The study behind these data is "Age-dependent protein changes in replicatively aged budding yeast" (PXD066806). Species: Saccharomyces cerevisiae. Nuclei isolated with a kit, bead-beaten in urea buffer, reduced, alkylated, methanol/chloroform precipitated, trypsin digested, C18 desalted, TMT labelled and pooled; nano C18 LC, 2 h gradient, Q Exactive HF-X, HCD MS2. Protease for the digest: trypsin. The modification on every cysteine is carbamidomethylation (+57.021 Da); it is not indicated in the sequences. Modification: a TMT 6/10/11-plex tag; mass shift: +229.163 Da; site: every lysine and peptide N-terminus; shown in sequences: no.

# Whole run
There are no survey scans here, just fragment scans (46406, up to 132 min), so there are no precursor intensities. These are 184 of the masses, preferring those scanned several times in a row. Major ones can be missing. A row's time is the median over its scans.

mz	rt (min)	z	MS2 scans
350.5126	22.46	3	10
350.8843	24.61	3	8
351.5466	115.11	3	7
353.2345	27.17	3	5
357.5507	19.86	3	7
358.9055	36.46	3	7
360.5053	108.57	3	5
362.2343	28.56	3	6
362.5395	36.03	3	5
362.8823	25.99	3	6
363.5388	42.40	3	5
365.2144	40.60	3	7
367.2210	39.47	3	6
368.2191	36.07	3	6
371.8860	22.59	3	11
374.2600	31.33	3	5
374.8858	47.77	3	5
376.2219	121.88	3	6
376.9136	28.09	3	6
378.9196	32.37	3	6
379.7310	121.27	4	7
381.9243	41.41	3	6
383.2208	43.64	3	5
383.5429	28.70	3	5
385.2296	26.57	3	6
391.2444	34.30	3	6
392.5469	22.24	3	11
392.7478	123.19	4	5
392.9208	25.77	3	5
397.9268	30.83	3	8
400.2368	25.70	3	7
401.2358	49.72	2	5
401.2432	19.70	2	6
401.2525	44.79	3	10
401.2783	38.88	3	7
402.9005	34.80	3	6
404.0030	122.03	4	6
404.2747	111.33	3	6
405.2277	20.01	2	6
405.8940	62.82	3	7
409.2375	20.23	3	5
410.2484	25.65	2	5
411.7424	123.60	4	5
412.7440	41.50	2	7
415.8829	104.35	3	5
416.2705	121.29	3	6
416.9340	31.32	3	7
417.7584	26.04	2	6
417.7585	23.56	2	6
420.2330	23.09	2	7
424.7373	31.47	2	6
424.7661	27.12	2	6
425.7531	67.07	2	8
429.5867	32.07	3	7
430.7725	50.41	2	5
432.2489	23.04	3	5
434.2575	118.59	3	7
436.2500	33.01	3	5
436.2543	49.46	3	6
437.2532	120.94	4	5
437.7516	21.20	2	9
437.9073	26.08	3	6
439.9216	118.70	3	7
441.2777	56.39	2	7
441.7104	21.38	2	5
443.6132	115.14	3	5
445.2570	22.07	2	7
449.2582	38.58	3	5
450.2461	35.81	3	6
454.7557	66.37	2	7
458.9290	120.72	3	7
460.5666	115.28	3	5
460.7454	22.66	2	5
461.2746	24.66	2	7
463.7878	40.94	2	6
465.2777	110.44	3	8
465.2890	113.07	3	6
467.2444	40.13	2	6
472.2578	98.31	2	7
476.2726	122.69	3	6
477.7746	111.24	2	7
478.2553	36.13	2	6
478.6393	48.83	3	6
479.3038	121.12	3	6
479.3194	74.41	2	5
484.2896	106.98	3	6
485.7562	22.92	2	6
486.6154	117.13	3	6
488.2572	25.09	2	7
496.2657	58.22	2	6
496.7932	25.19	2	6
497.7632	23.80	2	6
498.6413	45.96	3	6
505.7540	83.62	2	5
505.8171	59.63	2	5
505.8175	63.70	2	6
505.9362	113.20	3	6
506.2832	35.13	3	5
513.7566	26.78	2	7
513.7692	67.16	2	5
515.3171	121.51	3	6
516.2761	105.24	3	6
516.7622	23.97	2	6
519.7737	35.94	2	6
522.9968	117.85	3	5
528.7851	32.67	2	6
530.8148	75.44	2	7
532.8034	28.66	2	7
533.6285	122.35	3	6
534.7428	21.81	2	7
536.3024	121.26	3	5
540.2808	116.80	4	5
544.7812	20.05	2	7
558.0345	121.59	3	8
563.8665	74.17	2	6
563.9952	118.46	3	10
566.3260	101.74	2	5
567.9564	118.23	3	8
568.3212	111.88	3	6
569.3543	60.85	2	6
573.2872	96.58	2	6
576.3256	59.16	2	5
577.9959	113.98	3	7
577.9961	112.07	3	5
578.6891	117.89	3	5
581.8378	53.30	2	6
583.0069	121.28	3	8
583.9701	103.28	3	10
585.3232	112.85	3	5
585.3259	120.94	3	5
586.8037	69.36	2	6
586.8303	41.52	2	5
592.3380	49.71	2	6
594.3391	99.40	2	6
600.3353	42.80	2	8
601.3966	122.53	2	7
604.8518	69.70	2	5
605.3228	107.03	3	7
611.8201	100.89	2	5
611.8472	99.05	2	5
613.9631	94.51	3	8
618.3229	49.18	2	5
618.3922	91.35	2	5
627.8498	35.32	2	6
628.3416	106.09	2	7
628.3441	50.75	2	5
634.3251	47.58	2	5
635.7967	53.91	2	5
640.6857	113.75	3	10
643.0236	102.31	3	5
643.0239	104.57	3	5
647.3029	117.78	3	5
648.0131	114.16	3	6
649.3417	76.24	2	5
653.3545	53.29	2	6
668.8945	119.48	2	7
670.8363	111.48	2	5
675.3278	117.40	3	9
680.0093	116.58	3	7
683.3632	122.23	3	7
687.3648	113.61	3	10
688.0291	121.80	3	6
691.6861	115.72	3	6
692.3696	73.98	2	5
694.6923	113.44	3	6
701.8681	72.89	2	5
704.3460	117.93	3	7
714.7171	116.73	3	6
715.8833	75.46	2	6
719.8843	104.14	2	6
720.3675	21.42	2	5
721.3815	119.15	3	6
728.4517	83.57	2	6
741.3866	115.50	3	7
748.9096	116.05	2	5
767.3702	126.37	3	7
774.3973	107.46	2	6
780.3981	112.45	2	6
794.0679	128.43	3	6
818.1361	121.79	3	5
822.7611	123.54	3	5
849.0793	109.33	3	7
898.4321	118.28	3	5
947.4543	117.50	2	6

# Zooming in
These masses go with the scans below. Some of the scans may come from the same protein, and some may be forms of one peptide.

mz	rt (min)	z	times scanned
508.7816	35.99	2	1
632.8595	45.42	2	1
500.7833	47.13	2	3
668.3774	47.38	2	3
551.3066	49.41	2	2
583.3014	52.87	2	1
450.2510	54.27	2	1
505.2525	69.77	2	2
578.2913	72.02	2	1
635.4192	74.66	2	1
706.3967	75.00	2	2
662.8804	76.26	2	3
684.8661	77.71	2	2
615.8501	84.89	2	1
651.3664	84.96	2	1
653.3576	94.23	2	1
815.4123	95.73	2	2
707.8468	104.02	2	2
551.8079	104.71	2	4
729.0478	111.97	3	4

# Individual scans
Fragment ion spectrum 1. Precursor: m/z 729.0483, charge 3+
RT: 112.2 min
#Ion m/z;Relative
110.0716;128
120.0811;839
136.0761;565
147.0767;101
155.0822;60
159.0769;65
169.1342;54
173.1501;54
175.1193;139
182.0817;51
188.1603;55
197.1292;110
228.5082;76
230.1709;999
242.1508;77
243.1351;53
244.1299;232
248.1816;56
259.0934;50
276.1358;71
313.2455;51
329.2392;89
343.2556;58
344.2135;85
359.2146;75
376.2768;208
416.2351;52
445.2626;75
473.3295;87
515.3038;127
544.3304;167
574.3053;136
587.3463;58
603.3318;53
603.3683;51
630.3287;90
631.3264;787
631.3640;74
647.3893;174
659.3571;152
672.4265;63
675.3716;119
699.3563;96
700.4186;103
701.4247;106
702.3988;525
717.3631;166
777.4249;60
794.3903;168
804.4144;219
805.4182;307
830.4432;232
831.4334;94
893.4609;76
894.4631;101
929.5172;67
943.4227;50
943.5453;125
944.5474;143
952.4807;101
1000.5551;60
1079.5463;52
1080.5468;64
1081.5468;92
First choice: VTNMEFQYPGTSKPQ
Reliability: 85%
Runners-up: none in contention
From: Elongation factor 3A (YEF3, P16521)
Peak labels: imm(F) 120.0811, imm(Y) 136.0761, y1 147.0767, intact tag 230.1709, y2 244.1299, b1 329.2392, b3 544.3304, internal GTSK 603.3683, b4 675.3716, internal PGTSK 700.4186, b5 804.4144, y7 943.5453, y7 isotope 944.5474, b7 1079.5463, b7 isotope 1080.5468

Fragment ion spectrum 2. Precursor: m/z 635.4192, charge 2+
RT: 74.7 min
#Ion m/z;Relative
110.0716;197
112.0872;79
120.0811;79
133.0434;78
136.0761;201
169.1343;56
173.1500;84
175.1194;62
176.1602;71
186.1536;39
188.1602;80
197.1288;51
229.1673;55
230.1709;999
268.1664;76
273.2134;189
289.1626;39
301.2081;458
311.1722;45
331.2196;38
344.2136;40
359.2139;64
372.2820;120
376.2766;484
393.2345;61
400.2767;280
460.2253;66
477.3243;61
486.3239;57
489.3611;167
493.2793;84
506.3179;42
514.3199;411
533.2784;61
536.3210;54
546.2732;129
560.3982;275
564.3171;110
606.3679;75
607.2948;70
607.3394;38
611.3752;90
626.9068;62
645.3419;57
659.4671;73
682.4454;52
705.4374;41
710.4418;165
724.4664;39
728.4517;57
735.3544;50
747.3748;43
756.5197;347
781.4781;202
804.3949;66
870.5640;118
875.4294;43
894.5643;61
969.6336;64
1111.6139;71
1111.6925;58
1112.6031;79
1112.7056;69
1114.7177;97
First choice: AVNPVAIK
Reliability: 99%
Runners-up: none in contention
From: Elongation factor 3A (YEF3, P16521)
Peak labels: internal PV-CO 169.1343, internal PV 197.1288, intact tag 230.1709, internal PVA 268.1664, a1 273.2134, b1 301.2081, internal VNP 311.1722, a2 372.2820, y1 376.2766, b2 400.2767, a3 486.3239, y2 489.3611, b3 514.3199, y3 560.3982, b4 611.3752, p-NH3++ 626.9068, y4 659.4671, a5 682.4454, b5 710.4418, y5 756.5197, b6 781.4781, y6 870.5640, b7 894.5643, y7 969.6336

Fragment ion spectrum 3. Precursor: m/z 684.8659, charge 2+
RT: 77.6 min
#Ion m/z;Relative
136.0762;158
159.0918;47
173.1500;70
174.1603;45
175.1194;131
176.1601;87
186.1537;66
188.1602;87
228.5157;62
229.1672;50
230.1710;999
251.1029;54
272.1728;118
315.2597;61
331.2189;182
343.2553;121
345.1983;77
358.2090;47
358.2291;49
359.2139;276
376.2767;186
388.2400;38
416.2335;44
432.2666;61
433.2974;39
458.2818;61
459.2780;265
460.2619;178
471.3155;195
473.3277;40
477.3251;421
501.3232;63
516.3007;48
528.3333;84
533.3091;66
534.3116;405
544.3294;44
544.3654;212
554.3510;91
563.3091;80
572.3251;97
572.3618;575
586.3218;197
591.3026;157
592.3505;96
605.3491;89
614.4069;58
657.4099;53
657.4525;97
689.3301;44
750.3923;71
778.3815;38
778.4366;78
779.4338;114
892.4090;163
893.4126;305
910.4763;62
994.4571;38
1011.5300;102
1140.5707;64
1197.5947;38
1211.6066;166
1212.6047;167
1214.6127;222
First choice: ETMWDTK
Reliability: 99%
Runners-up: none in contention
From: Elongation factor 3A (YEF3, P16521)
Peak labels: imm(W) 159.0918, intact tag 230.1710, a1 331.2189, b1 359.2139, y1 376.2767, a2 432.2666, b2 460.2619, y2 477.3251, a3 563.3091, b3 591.3026, y3 592.3505, y4 778.4366, b5 892.4090

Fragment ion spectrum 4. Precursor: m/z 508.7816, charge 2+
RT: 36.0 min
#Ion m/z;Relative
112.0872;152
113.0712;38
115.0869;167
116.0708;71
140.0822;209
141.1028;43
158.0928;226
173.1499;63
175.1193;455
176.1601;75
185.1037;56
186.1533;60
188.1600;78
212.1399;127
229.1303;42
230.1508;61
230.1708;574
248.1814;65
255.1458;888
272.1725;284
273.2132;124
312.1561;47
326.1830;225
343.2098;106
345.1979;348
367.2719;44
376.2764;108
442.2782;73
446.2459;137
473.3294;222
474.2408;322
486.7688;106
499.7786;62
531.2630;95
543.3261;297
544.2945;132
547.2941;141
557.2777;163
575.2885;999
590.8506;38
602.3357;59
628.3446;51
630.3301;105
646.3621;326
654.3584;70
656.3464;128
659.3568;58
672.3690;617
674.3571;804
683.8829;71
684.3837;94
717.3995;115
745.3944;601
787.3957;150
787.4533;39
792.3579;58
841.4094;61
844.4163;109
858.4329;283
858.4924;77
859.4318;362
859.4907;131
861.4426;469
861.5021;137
First choice: DETVAPR
Reliability: 99%
Runners-up: none in contention
From: Elongation factor 3A (YEF3, P16521)
Peak labels: imm(R-NH3) 112.0872, y1-NH3 158.0928, y1 175.1193, intact tag 230.1708, y2-NH3 255.1458, y2 272.1725, y3-NH3 326.1830, y3 343.2098, b1 345.1979, y4 442.2782, a2 446.2459, b2 474.2408, p-H2O++ 499.7786, y5 543.3261, a3 547.2941, b3-H2O 557.2777, b3 575.2885, a4 646.3621, y6-H2O 654.3584, b4-H2O 656.3464, y6 672.3690, b4 674.3571, a5 717.3995, b5 745.3944

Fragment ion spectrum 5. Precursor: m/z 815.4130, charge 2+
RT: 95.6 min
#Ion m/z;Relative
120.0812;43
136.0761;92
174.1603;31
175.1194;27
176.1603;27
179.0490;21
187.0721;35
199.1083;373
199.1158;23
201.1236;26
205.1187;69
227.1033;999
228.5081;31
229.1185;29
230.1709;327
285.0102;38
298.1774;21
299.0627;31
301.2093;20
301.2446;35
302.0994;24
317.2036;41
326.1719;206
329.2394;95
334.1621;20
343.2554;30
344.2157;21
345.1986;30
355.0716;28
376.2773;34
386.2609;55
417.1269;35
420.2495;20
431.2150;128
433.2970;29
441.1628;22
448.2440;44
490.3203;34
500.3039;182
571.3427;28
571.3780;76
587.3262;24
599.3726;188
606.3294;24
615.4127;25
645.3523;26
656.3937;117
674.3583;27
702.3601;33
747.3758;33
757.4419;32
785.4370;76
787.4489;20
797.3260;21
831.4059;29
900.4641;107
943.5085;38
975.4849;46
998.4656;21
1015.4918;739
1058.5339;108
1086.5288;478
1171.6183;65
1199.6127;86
First choice: VGNVGEDDAIPEVS
Reliability: 99%
Runners-up: none in contention
From: Elongation factor 3A (YEF3, P16521)
Peak labels: internal GE 187.0721, internal PE-CO 199.1083, internal EV-CO 201.1236, y2 205.1187, internal PE 227.1033, internal EV 229.1185, intact tag 230.1709, a1 301.2446, internal GED 302.0994, internal PEV 326.1719, b1 329.2394, y3 334.1621, b2 386.2609, internal GEDD 417.1269, y4 431.2150, b3 500.3039, a4 571.3780, b4 599.3726, b5 656.3937, a6 757.4419, b6 785.4370, b7 900.4641, b8-NH3 998.4656, b8 1015.4918, a9 1058.5339, b9 1086.5288, a10 1171.6183, b10 1199.6127

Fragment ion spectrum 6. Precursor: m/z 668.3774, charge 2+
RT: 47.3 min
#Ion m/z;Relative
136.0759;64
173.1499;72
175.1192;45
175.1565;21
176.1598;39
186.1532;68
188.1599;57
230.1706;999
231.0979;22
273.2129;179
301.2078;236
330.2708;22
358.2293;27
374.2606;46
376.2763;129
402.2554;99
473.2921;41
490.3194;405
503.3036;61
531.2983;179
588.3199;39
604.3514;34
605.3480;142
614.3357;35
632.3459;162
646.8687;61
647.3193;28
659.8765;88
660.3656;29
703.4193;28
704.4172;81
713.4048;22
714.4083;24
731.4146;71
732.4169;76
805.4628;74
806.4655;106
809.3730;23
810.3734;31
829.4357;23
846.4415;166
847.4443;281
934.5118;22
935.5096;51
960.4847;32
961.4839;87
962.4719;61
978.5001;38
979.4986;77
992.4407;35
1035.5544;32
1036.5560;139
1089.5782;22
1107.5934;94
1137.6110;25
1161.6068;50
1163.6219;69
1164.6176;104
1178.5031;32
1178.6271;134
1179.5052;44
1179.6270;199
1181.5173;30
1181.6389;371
First choice: ATETVDNK
Reliability: 99%
Runners-up: none in contention
From: Elongation factor 3A (YEF3, P16521) (or a close relative)
Peak labels: intact tag 230.1706, a1 273.2129, b1 301.2078, a2 374.2606, y1 376.2763, b2 402.2554, y2-NH3 473.2921, y2 490.3194, a3 503.3036, b3 531.2983, y3-NH3 588.3199, a4 604.3514, y3 605.3480, b4-H2O 614.3357, b4 632.3459, a5 703.4193, y4 704.4172, b5-H2O 713.4048, b5 731.4146, y5 805.4628, b6 846.4415, y6 934.5118, b7 960.4847, y7 1035.5544

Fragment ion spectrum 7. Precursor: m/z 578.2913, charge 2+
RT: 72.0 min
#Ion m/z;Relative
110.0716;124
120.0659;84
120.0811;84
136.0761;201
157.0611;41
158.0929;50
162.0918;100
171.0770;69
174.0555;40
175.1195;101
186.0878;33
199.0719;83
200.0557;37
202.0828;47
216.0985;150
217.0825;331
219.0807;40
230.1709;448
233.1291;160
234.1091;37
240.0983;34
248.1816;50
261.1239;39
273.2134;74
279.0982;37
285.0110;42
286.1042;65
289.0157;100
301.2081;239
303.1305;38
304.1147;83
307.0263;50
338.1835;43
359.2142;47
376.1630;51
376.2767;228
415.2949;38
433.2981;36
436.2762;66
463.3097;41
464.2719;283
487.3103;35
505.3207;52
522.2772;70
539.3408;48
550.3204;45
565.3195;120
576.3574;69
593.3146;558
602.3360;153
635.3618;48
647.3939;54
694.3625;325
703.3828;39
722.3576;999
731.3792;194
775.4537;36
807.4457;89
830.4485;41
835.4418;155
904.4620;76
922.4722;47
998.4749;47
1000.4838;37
First choice: AYEELSNT
Reliability: 99%
Runners-up: none in contention
From: Elongation factor 3A (YEF3, P16521)
Peak labels: y1 120.0659, imm(Y) 136.0761, internal SN 202.0828, y2-H2O 216.0985, y2-NH3 217.0825, intact tag 230.1709, y2 234.1091, a1 273.2134, b1 301.2081, y3-H2O 303.1305, y3-NH3 304.1147, a2 436.2762, b2 464.2719, a3 565.3195, b3 593.3146, a4 694.3625, b4 722.3576, a5 807.4457, b5 835.4418, b6-H2O 904.4620, b6 922.4722

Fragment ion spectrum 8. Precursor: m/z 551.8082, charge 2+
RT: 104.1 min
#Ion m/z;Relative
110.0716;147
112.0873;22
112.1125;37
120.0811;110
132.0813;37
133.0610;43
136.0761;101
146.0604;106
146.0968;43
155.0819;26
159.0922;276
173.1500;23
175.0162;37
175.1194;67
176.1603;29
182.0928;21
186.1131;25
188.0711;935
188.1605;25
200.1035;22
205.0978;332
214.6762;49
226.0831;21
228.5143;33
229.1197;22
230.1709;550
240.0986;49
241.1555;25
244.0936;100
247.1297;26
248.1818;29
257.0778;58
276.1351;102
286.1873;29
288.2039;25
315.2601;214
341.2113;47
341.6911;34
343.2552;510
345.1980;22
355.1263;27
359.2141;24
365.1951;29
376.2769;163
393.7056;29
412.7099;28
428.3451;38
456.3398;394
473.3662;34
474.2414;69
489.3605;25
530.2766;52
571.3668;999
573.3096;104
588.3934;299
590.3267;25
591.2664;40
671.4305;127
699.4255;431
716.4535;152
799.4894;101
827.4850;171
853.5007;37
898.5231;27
First choice: IIDQQAW
Reliability: 98%
Runners-up: none in contention
From: Elongation factor 3A (YEF3, P16521)
Peak labels: imm(W) 159.0922, internal QA 200.1035, y1 205.0978, internal ID 229.1197, intact tag 230.1709, internal DQ 244.0936, y2 276.1351, a1 315.2601, b1 343.2552, a2 428.3451, b2 456.3398, b3 571.3668, a4 671.4305, b4 699.4255, a5 799.4894, b5 827.4850, b6 898.5231

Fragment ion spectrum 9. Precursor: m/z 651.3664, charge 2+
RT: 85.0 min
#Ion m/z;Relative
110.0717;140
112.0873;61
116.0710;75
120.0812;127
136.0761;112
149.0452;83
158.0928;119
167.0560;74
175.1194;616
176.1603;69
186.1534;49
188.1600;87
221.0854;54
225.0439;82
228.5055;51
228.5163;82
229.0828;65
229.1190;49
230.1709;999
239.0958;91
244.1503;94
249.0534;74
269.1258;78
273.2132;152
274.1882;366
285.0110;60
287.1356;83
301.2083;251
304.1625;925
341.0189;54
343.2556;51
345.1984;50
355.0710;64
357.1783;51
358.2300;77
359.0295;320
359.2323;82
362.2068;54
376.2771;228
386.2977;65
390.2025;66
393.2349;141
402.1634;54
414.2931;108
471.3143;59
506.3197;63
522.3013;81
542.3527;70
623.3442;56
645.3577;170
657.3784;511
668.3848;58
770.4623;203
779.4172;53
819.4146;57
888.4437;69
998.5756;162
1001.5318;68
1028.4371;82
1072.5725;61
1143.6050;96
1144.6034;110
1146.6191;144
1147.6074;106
First choice: AIGADLIDER
Reliability: 99%
Runners-up: none in contention
From: Elongation factor 3A (YEF3, P16521)
Peak labels: imm(R-NH3) 112.0873, y1-NH3 158.0928, y1 175.1194, internal DL 229.1190, intact tag 230.1709, a1 273.2132, y2-NH3 287.1356, b1 301.2083, y2 304.1625, internal IGAD 357.1783, a2 386.2977, y3-NH3 402.1634, b2 414.2931, b3 471.3143, b4 542.3527, y5 645.3577, b5 657.3784, b6 770.4623, y8 888.4437, b8 998.5756, y9 1001.5318

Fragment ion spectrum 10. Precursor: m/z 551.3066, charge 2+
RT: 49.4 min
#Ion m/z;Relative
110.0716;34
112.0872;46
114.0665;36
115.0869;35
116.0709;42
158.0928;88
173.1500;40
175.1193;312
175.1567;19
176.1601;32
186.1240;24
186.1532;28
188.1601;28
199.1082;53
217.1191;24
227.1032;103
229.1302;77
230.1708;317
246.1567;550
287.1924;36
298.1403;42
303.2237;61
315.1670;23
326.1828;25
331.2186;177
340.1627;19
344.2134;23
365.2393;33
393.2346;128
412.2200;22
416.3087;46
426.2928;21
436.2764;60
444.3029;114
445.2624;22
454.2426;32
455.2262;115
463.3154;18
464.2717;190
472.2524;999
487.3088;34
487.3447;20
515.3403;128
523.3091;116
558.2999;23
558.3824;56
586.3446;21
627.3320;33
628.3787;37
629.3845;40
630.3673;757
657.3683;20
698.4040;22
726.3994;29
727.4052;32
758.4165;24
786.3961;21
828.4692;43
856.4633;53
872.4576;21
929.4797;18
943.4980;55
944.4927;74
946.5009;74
First choice: TIADPEAR
Reliability: 99%
Runners-up: none in contention
From: Elongation factor 3A (YEF3, P16521) (or a close relative)
Peak labels: imm(R-NH3) 112.0872, y1-NH3 158.0928, y1 175.1193, internal PE-CO 199.1082, internal PE 227.1032, y2-NH3 229.1302, intact tag 230.1708, y2 246.1567, internal PEA 298.1403, a1 303.2237, b1 331.2186, a2 416.3087, b2-H2O 426.2928, b2 444.3029, y4-H2O 454.2426, y4-NH3 455.2262, y4 472.2524, a3 487.3447, b3 515.3403, b4 630.3673, a6 828.4692, b6 856.4633

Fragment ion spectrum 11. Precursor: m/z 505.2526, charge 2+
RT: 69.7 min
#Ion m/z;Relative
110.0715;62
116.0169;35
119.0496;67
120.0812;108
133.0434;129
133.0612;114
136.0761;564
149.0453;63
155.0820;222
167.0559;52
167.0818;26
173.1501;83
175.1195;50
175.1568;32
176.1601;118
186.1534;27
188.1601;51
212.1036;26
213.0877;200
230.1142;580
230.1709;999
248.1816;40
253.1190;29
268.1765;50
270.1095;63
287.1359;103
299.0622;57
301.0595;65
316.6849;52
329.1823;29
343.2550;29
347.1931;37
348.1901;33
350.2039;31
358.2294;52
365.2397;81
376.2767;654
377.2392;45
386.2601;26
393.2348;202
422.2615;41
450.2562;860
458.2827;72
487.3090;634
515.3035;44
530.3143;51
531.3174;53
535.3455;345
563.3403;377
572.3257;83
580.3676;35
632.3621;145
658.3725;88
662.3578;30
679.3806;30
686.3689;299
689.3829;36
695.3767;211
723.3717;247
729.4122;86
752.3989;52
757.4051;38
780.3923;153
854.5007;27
First choice: YGICGPN
Reliability: 50%
Runners-up: YGLCGPN 50%
From: Elongation factor 3A (YEF3, P16521) (or a close relative)
Peak labels for the first candidate: imm(C(cam)) 133.0434, y1 133.0612, imm(Y) 136.0761, internal GP 155.0820, y2-H2O 212.1036, y2-NH3 213.0877, y2 230.1142, intact tag 230.1709, y3-NH3 270.1095, y3 287.1359, a1 365.2397, b1 393.2348, a2 422.2615, b2 450.2562, a3 535.3455, b3 563.3403, a4 695.3767, b4 723.3717, a5 752.3989, b5 780.3923

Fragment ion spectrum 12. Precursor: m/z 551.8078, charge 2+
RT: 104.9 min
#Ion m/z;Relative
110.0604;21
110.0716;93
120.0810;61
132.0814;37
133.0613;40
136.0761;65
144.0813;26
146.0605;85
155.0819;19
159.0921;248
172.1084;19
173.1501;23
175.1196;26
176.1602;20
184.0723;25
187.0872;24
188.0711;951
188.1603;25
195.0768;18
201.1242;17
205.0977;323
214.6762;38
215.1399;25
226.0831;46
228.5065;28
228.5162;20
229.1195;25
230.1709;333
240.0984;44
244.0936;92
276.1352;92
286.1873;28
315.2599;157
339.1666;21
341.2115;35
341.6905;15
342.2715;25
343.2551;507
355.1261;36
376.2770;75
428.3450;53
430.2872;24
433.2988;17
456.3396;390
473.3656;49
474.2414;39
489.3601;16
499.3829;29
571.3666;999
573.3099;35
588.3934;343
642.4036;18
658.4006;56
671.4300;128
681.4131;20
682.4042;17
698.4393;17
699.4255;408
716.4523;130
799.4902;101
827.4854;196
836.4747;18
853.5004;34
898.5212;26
Same precursor as scan 8. Shared peaks include scan 8's b1, b2, b3, b4, b5, b6, y1 and y2.
First choice: IIDQQAW
Reliability: 98%
Runners-up: none in contention
From: Elongation factor 3A (YEF3, P16521)
Peak labels: imm(W) 159.0921, y1-H2O 187.0872, internal ID-CO 201.1242, y1 205.0977, internal ID 229.1195, intact tag 230.1709, internal DQ 244.0936, y2 276.1352, a1 315.2599, b1 343.2551, a2 428.3450, b2 456.3396, b3 571.3666, a4 671.4300, b4-H2O 681.4131, b4-NH3 682.4042, b4 699.4255, a5 799.4902, b5 827.4854, b6 898.5212

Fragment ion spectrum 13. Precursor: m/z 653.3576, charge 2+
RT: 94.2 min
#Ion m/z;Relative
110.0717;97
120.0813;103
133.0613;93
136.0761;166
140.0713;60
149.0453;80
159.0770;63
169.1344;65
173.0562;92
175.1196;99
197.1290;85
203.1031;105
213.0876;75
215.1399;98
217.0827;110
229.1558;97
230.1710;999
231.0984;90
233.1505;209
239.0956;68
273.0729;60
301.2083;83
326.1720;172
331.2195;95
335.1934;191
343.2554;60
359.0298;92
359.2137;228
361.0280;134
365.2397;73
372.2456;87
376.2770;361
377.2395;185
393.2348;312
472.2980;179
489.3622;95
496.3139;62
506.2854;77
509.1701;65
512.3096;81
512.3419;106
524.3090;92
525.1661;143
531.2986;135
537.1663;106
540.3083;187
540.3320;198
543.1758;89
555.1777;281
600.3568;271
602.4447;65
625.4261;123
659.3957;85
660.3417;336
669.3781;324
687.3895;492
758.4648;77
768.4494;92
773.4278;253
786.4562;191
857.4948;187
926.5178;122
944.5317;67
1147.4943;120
First choice: EIQSVASETL
Reliability: 99%
Runners-up: none in contention
From: Elongation factor 3A (YEF3, P16521)
Peak labels: y2-H2O 215.1399, intact tag 230.1710, y2 233.1505, a1 331.2195, b1 359.2137, b2 472.2980, b3 600.3568, a4 659.3957, b4-H2O 669.3781, b4 687.3895, a5 758.4648, b5-H2O 768.4494, b5 786.4562, b6 857.4948, b7-H2O 926.5178, b7 944.5317

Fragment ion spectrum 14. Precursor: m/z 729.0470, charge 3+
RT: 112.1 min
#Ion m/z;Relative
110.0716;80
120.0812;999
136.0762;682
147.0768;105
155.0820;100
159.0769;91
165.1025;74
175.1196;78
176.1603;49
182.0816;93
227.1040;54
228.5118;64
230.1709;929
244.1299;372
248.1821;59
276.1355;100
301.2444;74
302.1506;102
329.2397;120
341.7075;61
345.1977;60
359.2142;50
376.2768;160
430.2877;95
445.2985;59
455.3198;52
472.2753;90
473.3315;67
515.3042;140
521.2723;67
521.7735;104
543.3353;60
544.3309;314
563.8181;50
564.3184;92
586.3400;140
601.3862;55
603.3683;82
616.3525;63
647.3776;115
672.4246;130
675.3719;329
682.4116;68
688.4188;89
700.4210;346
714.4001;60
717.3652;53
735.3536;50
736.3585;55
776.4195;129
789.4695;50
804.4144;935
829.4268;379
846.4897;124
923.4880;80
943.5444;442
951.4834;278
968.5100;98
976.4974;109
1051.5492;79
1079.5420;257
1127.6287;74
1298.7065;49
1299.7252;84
Same precursor as scan 1 and at about the same time. Shared peaks include scan 1's b1, b3, b4, b5, b7, y1, y2 and y7.
First choice: VTNMEFQYPGTSKPQ
Reliability: 99%
Runners-up: none in contention
From: Elongation factor 3A (YEF3, P16521)
Peak labels: imm(F) 120.0812, imm(Y) 136.0762, y1 147.0768, internal PG 155.0820, internal GT 159.0769, y2-NH3 227.1040, intact tag 230.1709, y2 244.1299, internal FQ 276.1355, a1 301.2444, b1 329.2397, b2 430.2877, internal SK 445.2985, internal KP 455.3198, y7++ 472.2753, b3 544.3309, y3 601.3862, internal GTSK 603.3683, a4 647.3776, b4 675.3719, y4 688.4188, internal PGTSK 700.4210, a5 776.4195, y5 789.4695, b5 804.4144, y6 846.4897, a6 923.4880, y7 943.5444, b6 951.4834, a7 1051.5492, b7 1079.5420

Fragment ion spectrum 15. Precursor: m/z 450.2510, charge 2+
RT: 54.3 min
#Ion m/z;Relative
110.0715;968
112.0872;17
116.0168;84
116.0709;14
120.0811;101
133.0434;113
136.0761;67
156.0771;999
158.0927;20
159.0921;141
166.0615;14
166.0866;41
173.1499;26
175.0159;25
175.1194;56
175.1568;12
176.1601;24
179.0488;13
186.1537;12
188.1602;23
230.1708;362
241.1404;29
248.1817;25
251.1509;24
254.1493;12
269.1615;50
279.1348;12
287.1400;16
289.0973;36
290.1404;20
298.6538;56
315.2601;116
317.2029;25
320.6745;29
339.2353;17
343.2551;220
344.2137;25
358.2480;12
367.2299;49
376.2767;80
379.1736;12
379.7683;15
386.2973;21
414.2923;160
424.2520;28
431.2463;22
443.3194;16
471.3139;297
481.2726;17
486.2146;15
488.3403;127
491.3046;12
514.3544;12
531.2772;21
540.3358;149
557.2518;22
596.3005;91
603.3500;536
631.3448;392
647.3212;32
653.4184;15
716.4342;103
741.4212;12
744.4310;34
First choice: unassigned

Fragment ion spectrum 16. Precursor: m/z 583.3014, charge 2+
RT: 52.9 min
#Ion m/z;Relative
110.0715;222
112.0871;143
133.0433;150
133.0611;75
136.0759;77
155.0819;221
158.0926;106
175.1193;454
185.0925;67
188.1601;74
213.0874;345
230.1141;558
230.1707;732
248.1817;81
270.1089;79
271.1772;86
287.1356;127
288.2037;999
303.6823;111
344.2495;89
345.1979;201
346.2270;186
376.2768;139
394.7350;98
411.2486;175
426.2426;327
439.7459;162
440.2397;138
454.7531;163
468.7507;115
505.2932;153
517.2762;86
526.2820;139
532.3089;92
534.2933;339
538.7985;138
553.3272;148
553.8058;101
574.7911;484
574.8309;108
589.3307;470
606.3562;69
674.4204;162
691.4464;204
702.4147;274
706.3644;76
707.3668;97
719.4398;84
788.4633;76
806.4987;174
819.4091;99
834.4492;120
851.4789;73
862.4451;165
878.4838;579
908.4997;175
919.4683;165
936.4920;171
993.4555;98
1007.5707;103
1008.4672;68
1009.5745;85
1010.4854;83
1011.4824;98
First choice: RYGICGPN
Reliability: 50%
Runners-up: RYGLCGPN 50%
From: Elongation factor 3A (YEF3, P16521) (or a close relative)
Peak labels for the first candidate: imm(R-NH3) 112.0871, imm(C(cam)) 133.0433, y1 133.0611, imm(Y) 136.0759, y2-NH3 213.0874, y2 230.1141, intact tag 230.1707, y3-NH3 270.1089, y3 287.1356, b5++ 440.2397, b6++ 468.7507, b7++ 517.2762, b2-NH3 532.3089, p-NH3++ 574.7911, b3-NH3 589.3307, b3 606.3562, a4 691.4464, b4-NH3 702.4147, b4 719.4398, b5-NH3 862.4451, a6 908.4997, b6-NH3 919.4683, b6 936.4920

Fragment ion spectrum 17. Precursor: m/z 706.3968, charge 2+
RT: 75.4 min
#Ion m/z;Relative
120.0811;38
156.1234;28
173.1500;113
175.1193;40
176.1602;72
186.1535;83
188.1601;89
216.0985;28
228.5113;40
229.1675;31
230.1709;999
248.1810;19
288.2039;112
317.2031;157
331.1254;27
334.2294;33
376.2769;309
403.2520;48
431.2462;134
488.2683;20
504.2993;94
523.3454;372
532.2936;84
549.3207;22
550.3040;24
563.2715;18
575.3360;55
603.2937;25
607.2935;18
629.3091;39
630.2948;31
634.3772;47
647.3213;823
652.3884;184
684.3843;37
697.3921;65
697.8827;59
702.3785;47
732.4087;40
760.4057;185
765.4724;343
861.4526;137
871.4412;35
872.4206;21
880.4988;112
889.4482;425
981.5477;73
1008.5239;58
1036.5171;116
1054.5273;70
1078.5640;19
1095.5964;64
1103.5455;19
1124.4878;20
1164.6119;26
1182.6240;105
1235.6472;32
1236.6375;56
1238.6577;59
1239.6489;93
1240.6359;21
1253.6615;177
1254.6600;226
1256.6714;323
First choice: SNTDLEFK
Reliability: 99%
Runners-up: none in contention
From: Elongation factor 3A (YEF3, P16521)
Peak labels: imm(F) 120.0811, internal NT 216.0985, intact tag 230.1709, b1 317.2031, internal NTD 331.1254, y1 376.2769, a2 403.2520, b2 431.2462, a3 504.2993, y2 523.3454, b3 532.2936, b4-H2O 629.3091, b4-NH3 630.2948, y3-H2O 634.3772, b4 647.3213, y3 652.3884, p-H2O++ 697.3921, p-NH3++ 697.8827, a5 732.4087, b5 760.4057, y4 765.4724, a6 861.4526, b6-H2O 871.4412, b6-NH3 872.4206, y5 880.4988, b6 889.4482, y6 981.5477, a7 1008.5239, b7 1036.5171, y7-NH3 1078.5640, y7 1095.5964

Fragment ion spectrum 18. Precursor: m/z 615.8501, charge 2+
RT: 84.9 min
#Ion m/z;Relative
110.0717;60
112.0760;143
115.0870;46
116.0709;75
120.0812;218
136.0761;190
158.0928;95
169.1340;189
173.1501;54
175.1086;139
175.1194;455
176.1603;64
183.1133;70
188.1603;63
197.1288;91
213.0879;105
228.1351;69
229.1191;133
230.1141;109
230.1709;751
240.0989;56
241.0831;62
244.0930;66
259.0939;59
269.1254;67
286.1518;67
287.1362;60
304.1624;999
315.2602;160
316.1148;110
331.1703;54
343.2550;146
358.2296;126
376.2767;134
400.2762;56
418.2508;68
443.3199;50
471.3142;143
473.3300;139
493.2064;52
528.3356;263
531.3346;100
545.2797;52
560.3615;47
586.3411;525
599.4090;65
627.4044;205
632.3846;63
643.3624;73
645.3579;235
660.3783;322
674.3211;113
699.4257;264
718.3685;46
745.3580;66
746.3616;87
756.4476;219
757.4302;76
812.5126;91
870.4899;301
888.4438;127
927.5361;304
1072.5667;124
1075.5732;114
Compared with scan 9, the neutral mass is about 71.03 Da lighter. Recurring here: scan 9's y1, y2, y5 and y8. Shifted by that mass: that scan's b2 to 343.2550 (b1 here), b3 to 400.2762 (b2 here), b4 to 471.3142 (b3 here), b5 to 586.3411 (b4 here), b6 to 699.4257 (b5 here).
First choice: IGADLIDER
Reliability: 99%
Runners-up: none in contention
From: Elongation factor 3A (YEF3, P16521)
Peak labels: y1-NH3 158.0928, y1 175.1194, intact tag 230.1709, internal GAD 244.0930, y2-H2O 286.1518, y2-NH3 287.1362, y2 304.1624, a1 315.2602, b1 343.2550, b2 400.2762, a3 443.3199, b3 471.3142, b4 586.3411, y5 645.3579, b5 699.4257, b6 812.5126, y8 888.4438, b7 927.5361

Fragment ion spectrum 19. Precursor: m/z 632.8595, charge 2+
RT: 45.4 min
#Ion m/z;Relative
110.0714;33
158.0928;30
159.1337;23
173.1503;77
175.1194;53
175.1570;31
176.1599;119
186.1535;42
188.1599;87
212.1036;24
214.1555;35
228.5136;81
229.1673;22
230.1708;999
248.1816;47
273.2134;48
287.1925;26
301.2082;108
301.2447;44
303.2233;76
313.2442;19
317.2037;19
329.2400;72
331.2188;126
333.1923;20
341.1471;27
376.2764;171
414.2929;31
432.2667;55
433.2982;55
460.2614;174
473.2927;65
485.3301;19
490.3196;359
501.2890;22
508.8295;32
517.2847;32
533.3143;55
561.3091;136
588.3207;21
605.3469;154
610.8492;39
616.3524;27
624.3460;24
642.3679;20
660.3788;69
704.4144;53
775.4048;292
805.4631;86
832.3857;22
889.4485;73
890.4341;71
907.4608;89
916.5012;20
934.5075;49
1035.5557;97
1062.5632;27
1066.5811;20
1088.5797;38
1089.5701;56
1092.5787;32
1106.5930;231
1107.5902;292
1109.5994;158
Against scan 6, the neutral mass is about 71.04 Da lighter. The peaks in common include that scan's y1, y2, y3, y4, y5 and y6. Moved by the same mass: scan 6's b2 to 331.2188 (b1 here), b3 to 460.2614 (b2 here), b4 to 561.3091 (b3 here), b5 to 660.3788 (b4 here), b6 to 775.4048 (b5 here).
First choice: TETVDNK
Reliability: 99%
Runners-up: none in contention
From: Elongation factor 3A (YEF3, P16521) (or a close relative)
Peak labels: intact tag 230.1708, a1 303.2233, b1 331.2188, y1 376.2764, a2 432.2667, b2 460.2614, y2-NH3 473.2927, y2 490.3196, a3 533.3143, b3 561.3091, y3-NH3 588.3207, y3 605.3469, p-NH3++ 624.3460, b4-H2O 642.3679, b4 660.3788, y4 704.4144, b5 775.4048, y5 805.4631, b6 889.4485, y6-H2O 916.5012, y6 934.5075

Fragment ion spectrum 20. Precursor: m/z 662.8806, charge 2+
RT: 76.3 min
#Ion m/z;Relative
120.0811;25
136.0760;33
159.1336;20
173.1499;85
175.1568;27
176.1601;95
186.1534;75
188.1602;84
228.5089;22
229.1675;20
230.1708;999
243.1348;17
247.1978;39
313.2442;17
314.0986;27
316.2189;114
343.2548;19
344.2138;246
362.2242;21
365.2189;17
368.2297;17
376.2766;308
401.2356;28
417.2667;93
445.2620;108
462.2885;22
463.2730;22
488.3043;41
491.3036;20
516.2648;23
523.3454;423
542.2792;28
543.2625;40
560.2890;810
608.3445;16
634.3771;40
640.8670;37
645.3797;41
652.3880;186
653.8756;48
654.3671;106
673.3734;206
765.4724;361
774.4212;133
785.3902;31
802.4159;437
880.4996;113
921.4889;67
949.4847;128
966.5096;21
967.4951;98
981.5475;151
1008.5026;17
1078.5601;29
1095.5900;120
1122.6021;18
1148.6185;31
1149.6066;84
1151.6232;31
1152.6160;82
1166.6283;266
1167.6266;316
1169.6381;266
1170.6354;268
Compared with scan 17, this peptide measures about 87.03 Da lighter. The peaks in common include that scan's y1, y2, y3, y4, y5 and y6. Shifted by that mass: scan 17's b2 to 344.2138 (b1 here), b3 to 445.2620 (b2 here), b4 to 560.2890 (b3 here), b5 to 673.3734 (b4 here), b6 to 802.4159 (b5 here).
First choice: NTDLEFK
Reliability: 99%
Runners-up: none in contention
From: Elongation factor 3A (YEF3, P16521)
Peak labels: imm(F) 120.0811, intact tag 230.1708, internal LE 243.1348, a1 316.2189, b1 344.2138, y1 376.2766, a2 417.2667, b2 445.2620, y2 523.3454, b3-H2O 542.2792, b3-NH3 543.2625, b3 560.2890, y3-H2O 634.3771, a4 645.3797, y3 652.3880, p-H2O++ 653.8756, p-NH3++ 654.3671, b4 673.3734, y4 765.4724, a5 774.4212, b5-NH3 785.3902, b5 802.4159, y5 880.4996, a6 921.4889, b6 949.4847, y6 981.5475

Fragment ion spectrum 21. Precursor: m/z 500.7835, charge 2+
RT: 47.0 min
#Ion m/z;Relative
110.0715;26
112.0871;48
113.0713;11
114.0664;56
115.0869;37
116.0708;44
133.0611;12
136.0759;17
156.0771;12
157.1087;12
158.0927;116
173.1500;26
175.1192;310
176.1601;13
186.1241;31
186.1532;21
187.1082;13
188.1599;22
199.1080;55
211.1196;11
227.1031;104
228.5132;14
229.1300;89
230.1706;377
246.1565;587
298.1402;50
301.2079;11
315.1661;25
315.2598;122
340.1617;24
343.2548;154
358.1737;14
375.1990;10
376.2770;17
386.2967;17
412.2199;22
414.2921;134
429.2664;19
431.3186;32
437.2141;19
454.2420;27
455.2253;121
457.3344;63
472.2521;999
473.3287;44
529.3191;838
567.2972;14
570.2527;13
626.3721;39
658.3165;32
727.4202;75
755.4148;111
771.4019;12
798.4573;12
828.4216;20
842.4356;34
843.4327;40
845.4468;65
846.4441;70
Against scan 10, the neutral mass is about 101.05 Da lighter. Shared peaks include scan 10's y1, y2 and y4. Shifted by that mass: that scan's b2 to 343.2548 (b1 here), b3 to 414.2921 (b2 here), b4 to 529.3191 (b3 here), b6 to 755.4148 (b5 here).
First choice: IADPEAR
Reliability: 99%
Runners-up: none in contention
From: Elongation factor 3A (YEF3, P16521) (or a close relative)
Peak labels: imm(R-NH3) 112.0871, y1-H2O 157.1087, y1-NH3 158.0927, y1 175.1192, internal PE-CO 199.1080, internal PE 227.1031, y2-NH3 229.1300, intact tag 230.1706, y2 246.1565, internal PEA 298.1402, a1 315.2598, b1 343.2548, y3-NH3 358.1737, y3 375.1990, a2 386.2967, b2 414.2921, y4-H2O 454.2420, y4-NH3 455.2253, y4 472.2521, b3 529.3191, y5-NH3 570.2527, b4 626.3721, y6 658.3165, a5 727.4202, b5 755.4148

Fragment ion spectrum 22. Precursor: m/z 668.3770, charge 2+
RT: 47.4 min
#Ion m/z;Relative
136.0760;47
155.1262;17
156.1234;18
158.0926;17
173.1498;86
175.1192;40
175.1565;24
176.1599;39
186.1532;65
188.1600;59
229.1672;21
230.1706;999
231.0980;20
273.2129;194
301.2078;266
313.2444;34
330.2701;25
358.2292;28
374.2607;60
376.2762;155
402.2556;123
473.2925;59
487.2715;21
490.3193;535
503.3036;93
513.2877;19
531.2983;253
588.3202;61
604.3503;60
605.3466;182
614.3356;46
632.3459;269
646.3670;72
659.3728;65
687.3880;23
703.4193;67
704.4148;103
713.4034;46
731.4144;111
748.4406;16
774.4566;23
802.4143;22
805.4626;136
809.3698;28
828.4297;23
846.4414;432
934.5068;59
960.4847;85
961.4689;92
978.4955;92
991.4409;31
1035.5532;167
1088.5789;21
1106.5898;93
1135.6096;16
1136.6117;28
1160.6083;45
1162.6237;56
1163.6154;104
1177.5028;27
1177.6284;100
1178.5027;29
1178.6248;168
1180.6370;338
Same precursor as scan 6 and at about the same time. Recurring here: that scan's b7, y1, y2, y3, y4, y5, y6 and y7.
First choice: ATETVDNK
Reliability: 99%
Runners-up: none in contention
From: Elongation factor 3A (YEF3, P16521) (or a close relative)
Peak labels: intact tag 230.1706, internal TE 231.0980, a1 273.2129, b1 301.2078, a2 374.2607, y1 376.2762, b2 402.2556, y2-NH3 473.2925, y2 490.3193, a3 503.3036, b3-H2O 513.2877, b3 531.2983, y3-NH3 588.3202, a4 604.3503, y3 605.3466, b4-H2O 614.3356, b4 632.3459, p-H2O++ 659.3728, y4-NH3 687.3880, a5 703.4193, y4 704.4148, b5-H2O 713.4034, b5 731.4144, y5 805.4626, b6-H2O 828.4297, b6 846.4414, y6 934.5068, b7 960.4847, y7 1035.5532

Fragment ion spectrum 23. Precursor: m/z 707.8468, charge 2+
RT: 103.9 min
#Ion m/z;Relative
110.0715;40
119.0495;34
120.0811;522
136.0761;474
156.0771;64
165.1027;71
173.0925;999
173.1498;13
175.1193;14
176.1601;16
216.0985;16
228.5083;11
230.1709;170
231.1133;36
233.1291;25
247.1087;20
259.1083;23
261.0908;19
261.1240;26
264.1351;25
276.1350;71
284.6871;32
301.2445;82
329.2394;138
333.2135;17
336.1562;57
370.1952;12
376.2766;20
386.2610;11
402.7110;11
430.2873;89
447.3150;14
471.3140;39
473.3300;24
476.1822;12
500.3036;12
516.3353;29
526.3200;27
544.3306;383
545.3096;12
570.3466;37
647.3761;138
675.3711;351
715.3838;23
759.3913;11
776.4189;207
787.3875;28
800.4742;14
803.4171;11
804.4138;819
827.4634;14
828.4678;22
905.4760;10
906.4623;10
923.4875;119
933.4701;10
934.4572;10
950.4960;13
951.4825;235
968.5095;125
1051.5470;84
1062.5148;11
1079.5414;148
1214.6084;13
Relative to scan 14, the neutral mass is about 770.44 Da lighter. The peaks in common include scan 14's b1, b2, b3, b4, b5, b6 and b7.
First choice: VTNMEFQYPG
Reliability: 99%
Runners-up: none in contention
From: Elongation factor 3A (YEF3, P16521)
Peak labels: imm(F) 120.0811, imm(Y) 136.0761, y2 173.0925, internal TN 216.0985, intact tag 230.1709, internal YP-CO 233.1291, internal ME 261.0908, internal YP 261.1240, internal FQ 276.1350, a1 301.2445, b1 329.2394, y3 336.1562, b2 430.2873, internal TNME 476.1822, a3 516.3353, b3-H2O 526.3200, b3 544.3306, a4 647.3761, b4 675.3711, a5 776.4189, b5-NH3 787.3875, b5 804.4138, a6 923.4875, b6-H2O 933.4701, b6-NH3 934.4572, b6 951.4825, a7 1051.5470, b7-NH3 1062.5148, b7 1079.5414

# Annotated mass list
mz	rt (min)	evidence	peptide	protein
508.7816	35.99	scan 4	DETVAPR	YEF3
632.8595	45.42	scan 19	TETVDNK	YEF3 (or a close relative)
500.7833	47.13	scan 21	IADPEAR	YEF3 (or a close relative)
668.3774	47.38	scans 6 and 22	ATETVDNK	YEF3 (or a close relative)
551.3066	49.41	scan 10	TIADPEAR	YEF3 (or a close relative)
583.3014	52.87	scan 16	RYGICGPN (I or L uncertain)	YEF3 (or a close relative)
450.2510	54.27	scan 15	unassigned	-
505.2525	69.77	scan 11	YGICGPN (I or L uncertain)	YEF3 (or a close relative)
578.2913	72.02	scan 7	AYEELSNT	YEF3
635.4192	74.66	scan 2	AVNPVAIK	YEF3
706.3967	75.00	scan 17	SNTDLEFK	YEF3
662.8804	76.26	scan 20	NTDLEFK	YEF3
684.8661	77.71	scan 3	ETMWDTK	YEF3
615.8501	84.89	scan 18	IGADLIDER	YEF3
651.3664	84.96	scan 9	AIGADLIDER	YEF3
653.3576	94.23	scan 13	EIQSVASETL	YEF3
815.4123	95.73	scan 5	VGNVGEDDAIPEVS	YEF3
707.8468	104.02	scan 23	VTNMEFQYPG	YEF3
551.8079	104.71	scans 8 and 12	IIDQQAW	YEF3
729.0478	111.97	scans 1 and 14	VTNMEFQYPGTSKPQ	YEF3

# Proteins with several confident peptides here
- Scans 1, 2, 3, 4, 5, 6, 7, 8, 9, 10, 11, 12, 13, 14, 16, 17, 18, 19, 20, 21, 22 and 23: 19 peptides of Elongation factor 3A (YEF3, P16521). These scans cover residues 105-114, 120-127, 177-183, 197-204, 300-307, 320-333, 351-357, 367-383, 458-465, 637-649 and 669-683 of its 1044 residues. 6 of the peptides could also come from a close relative.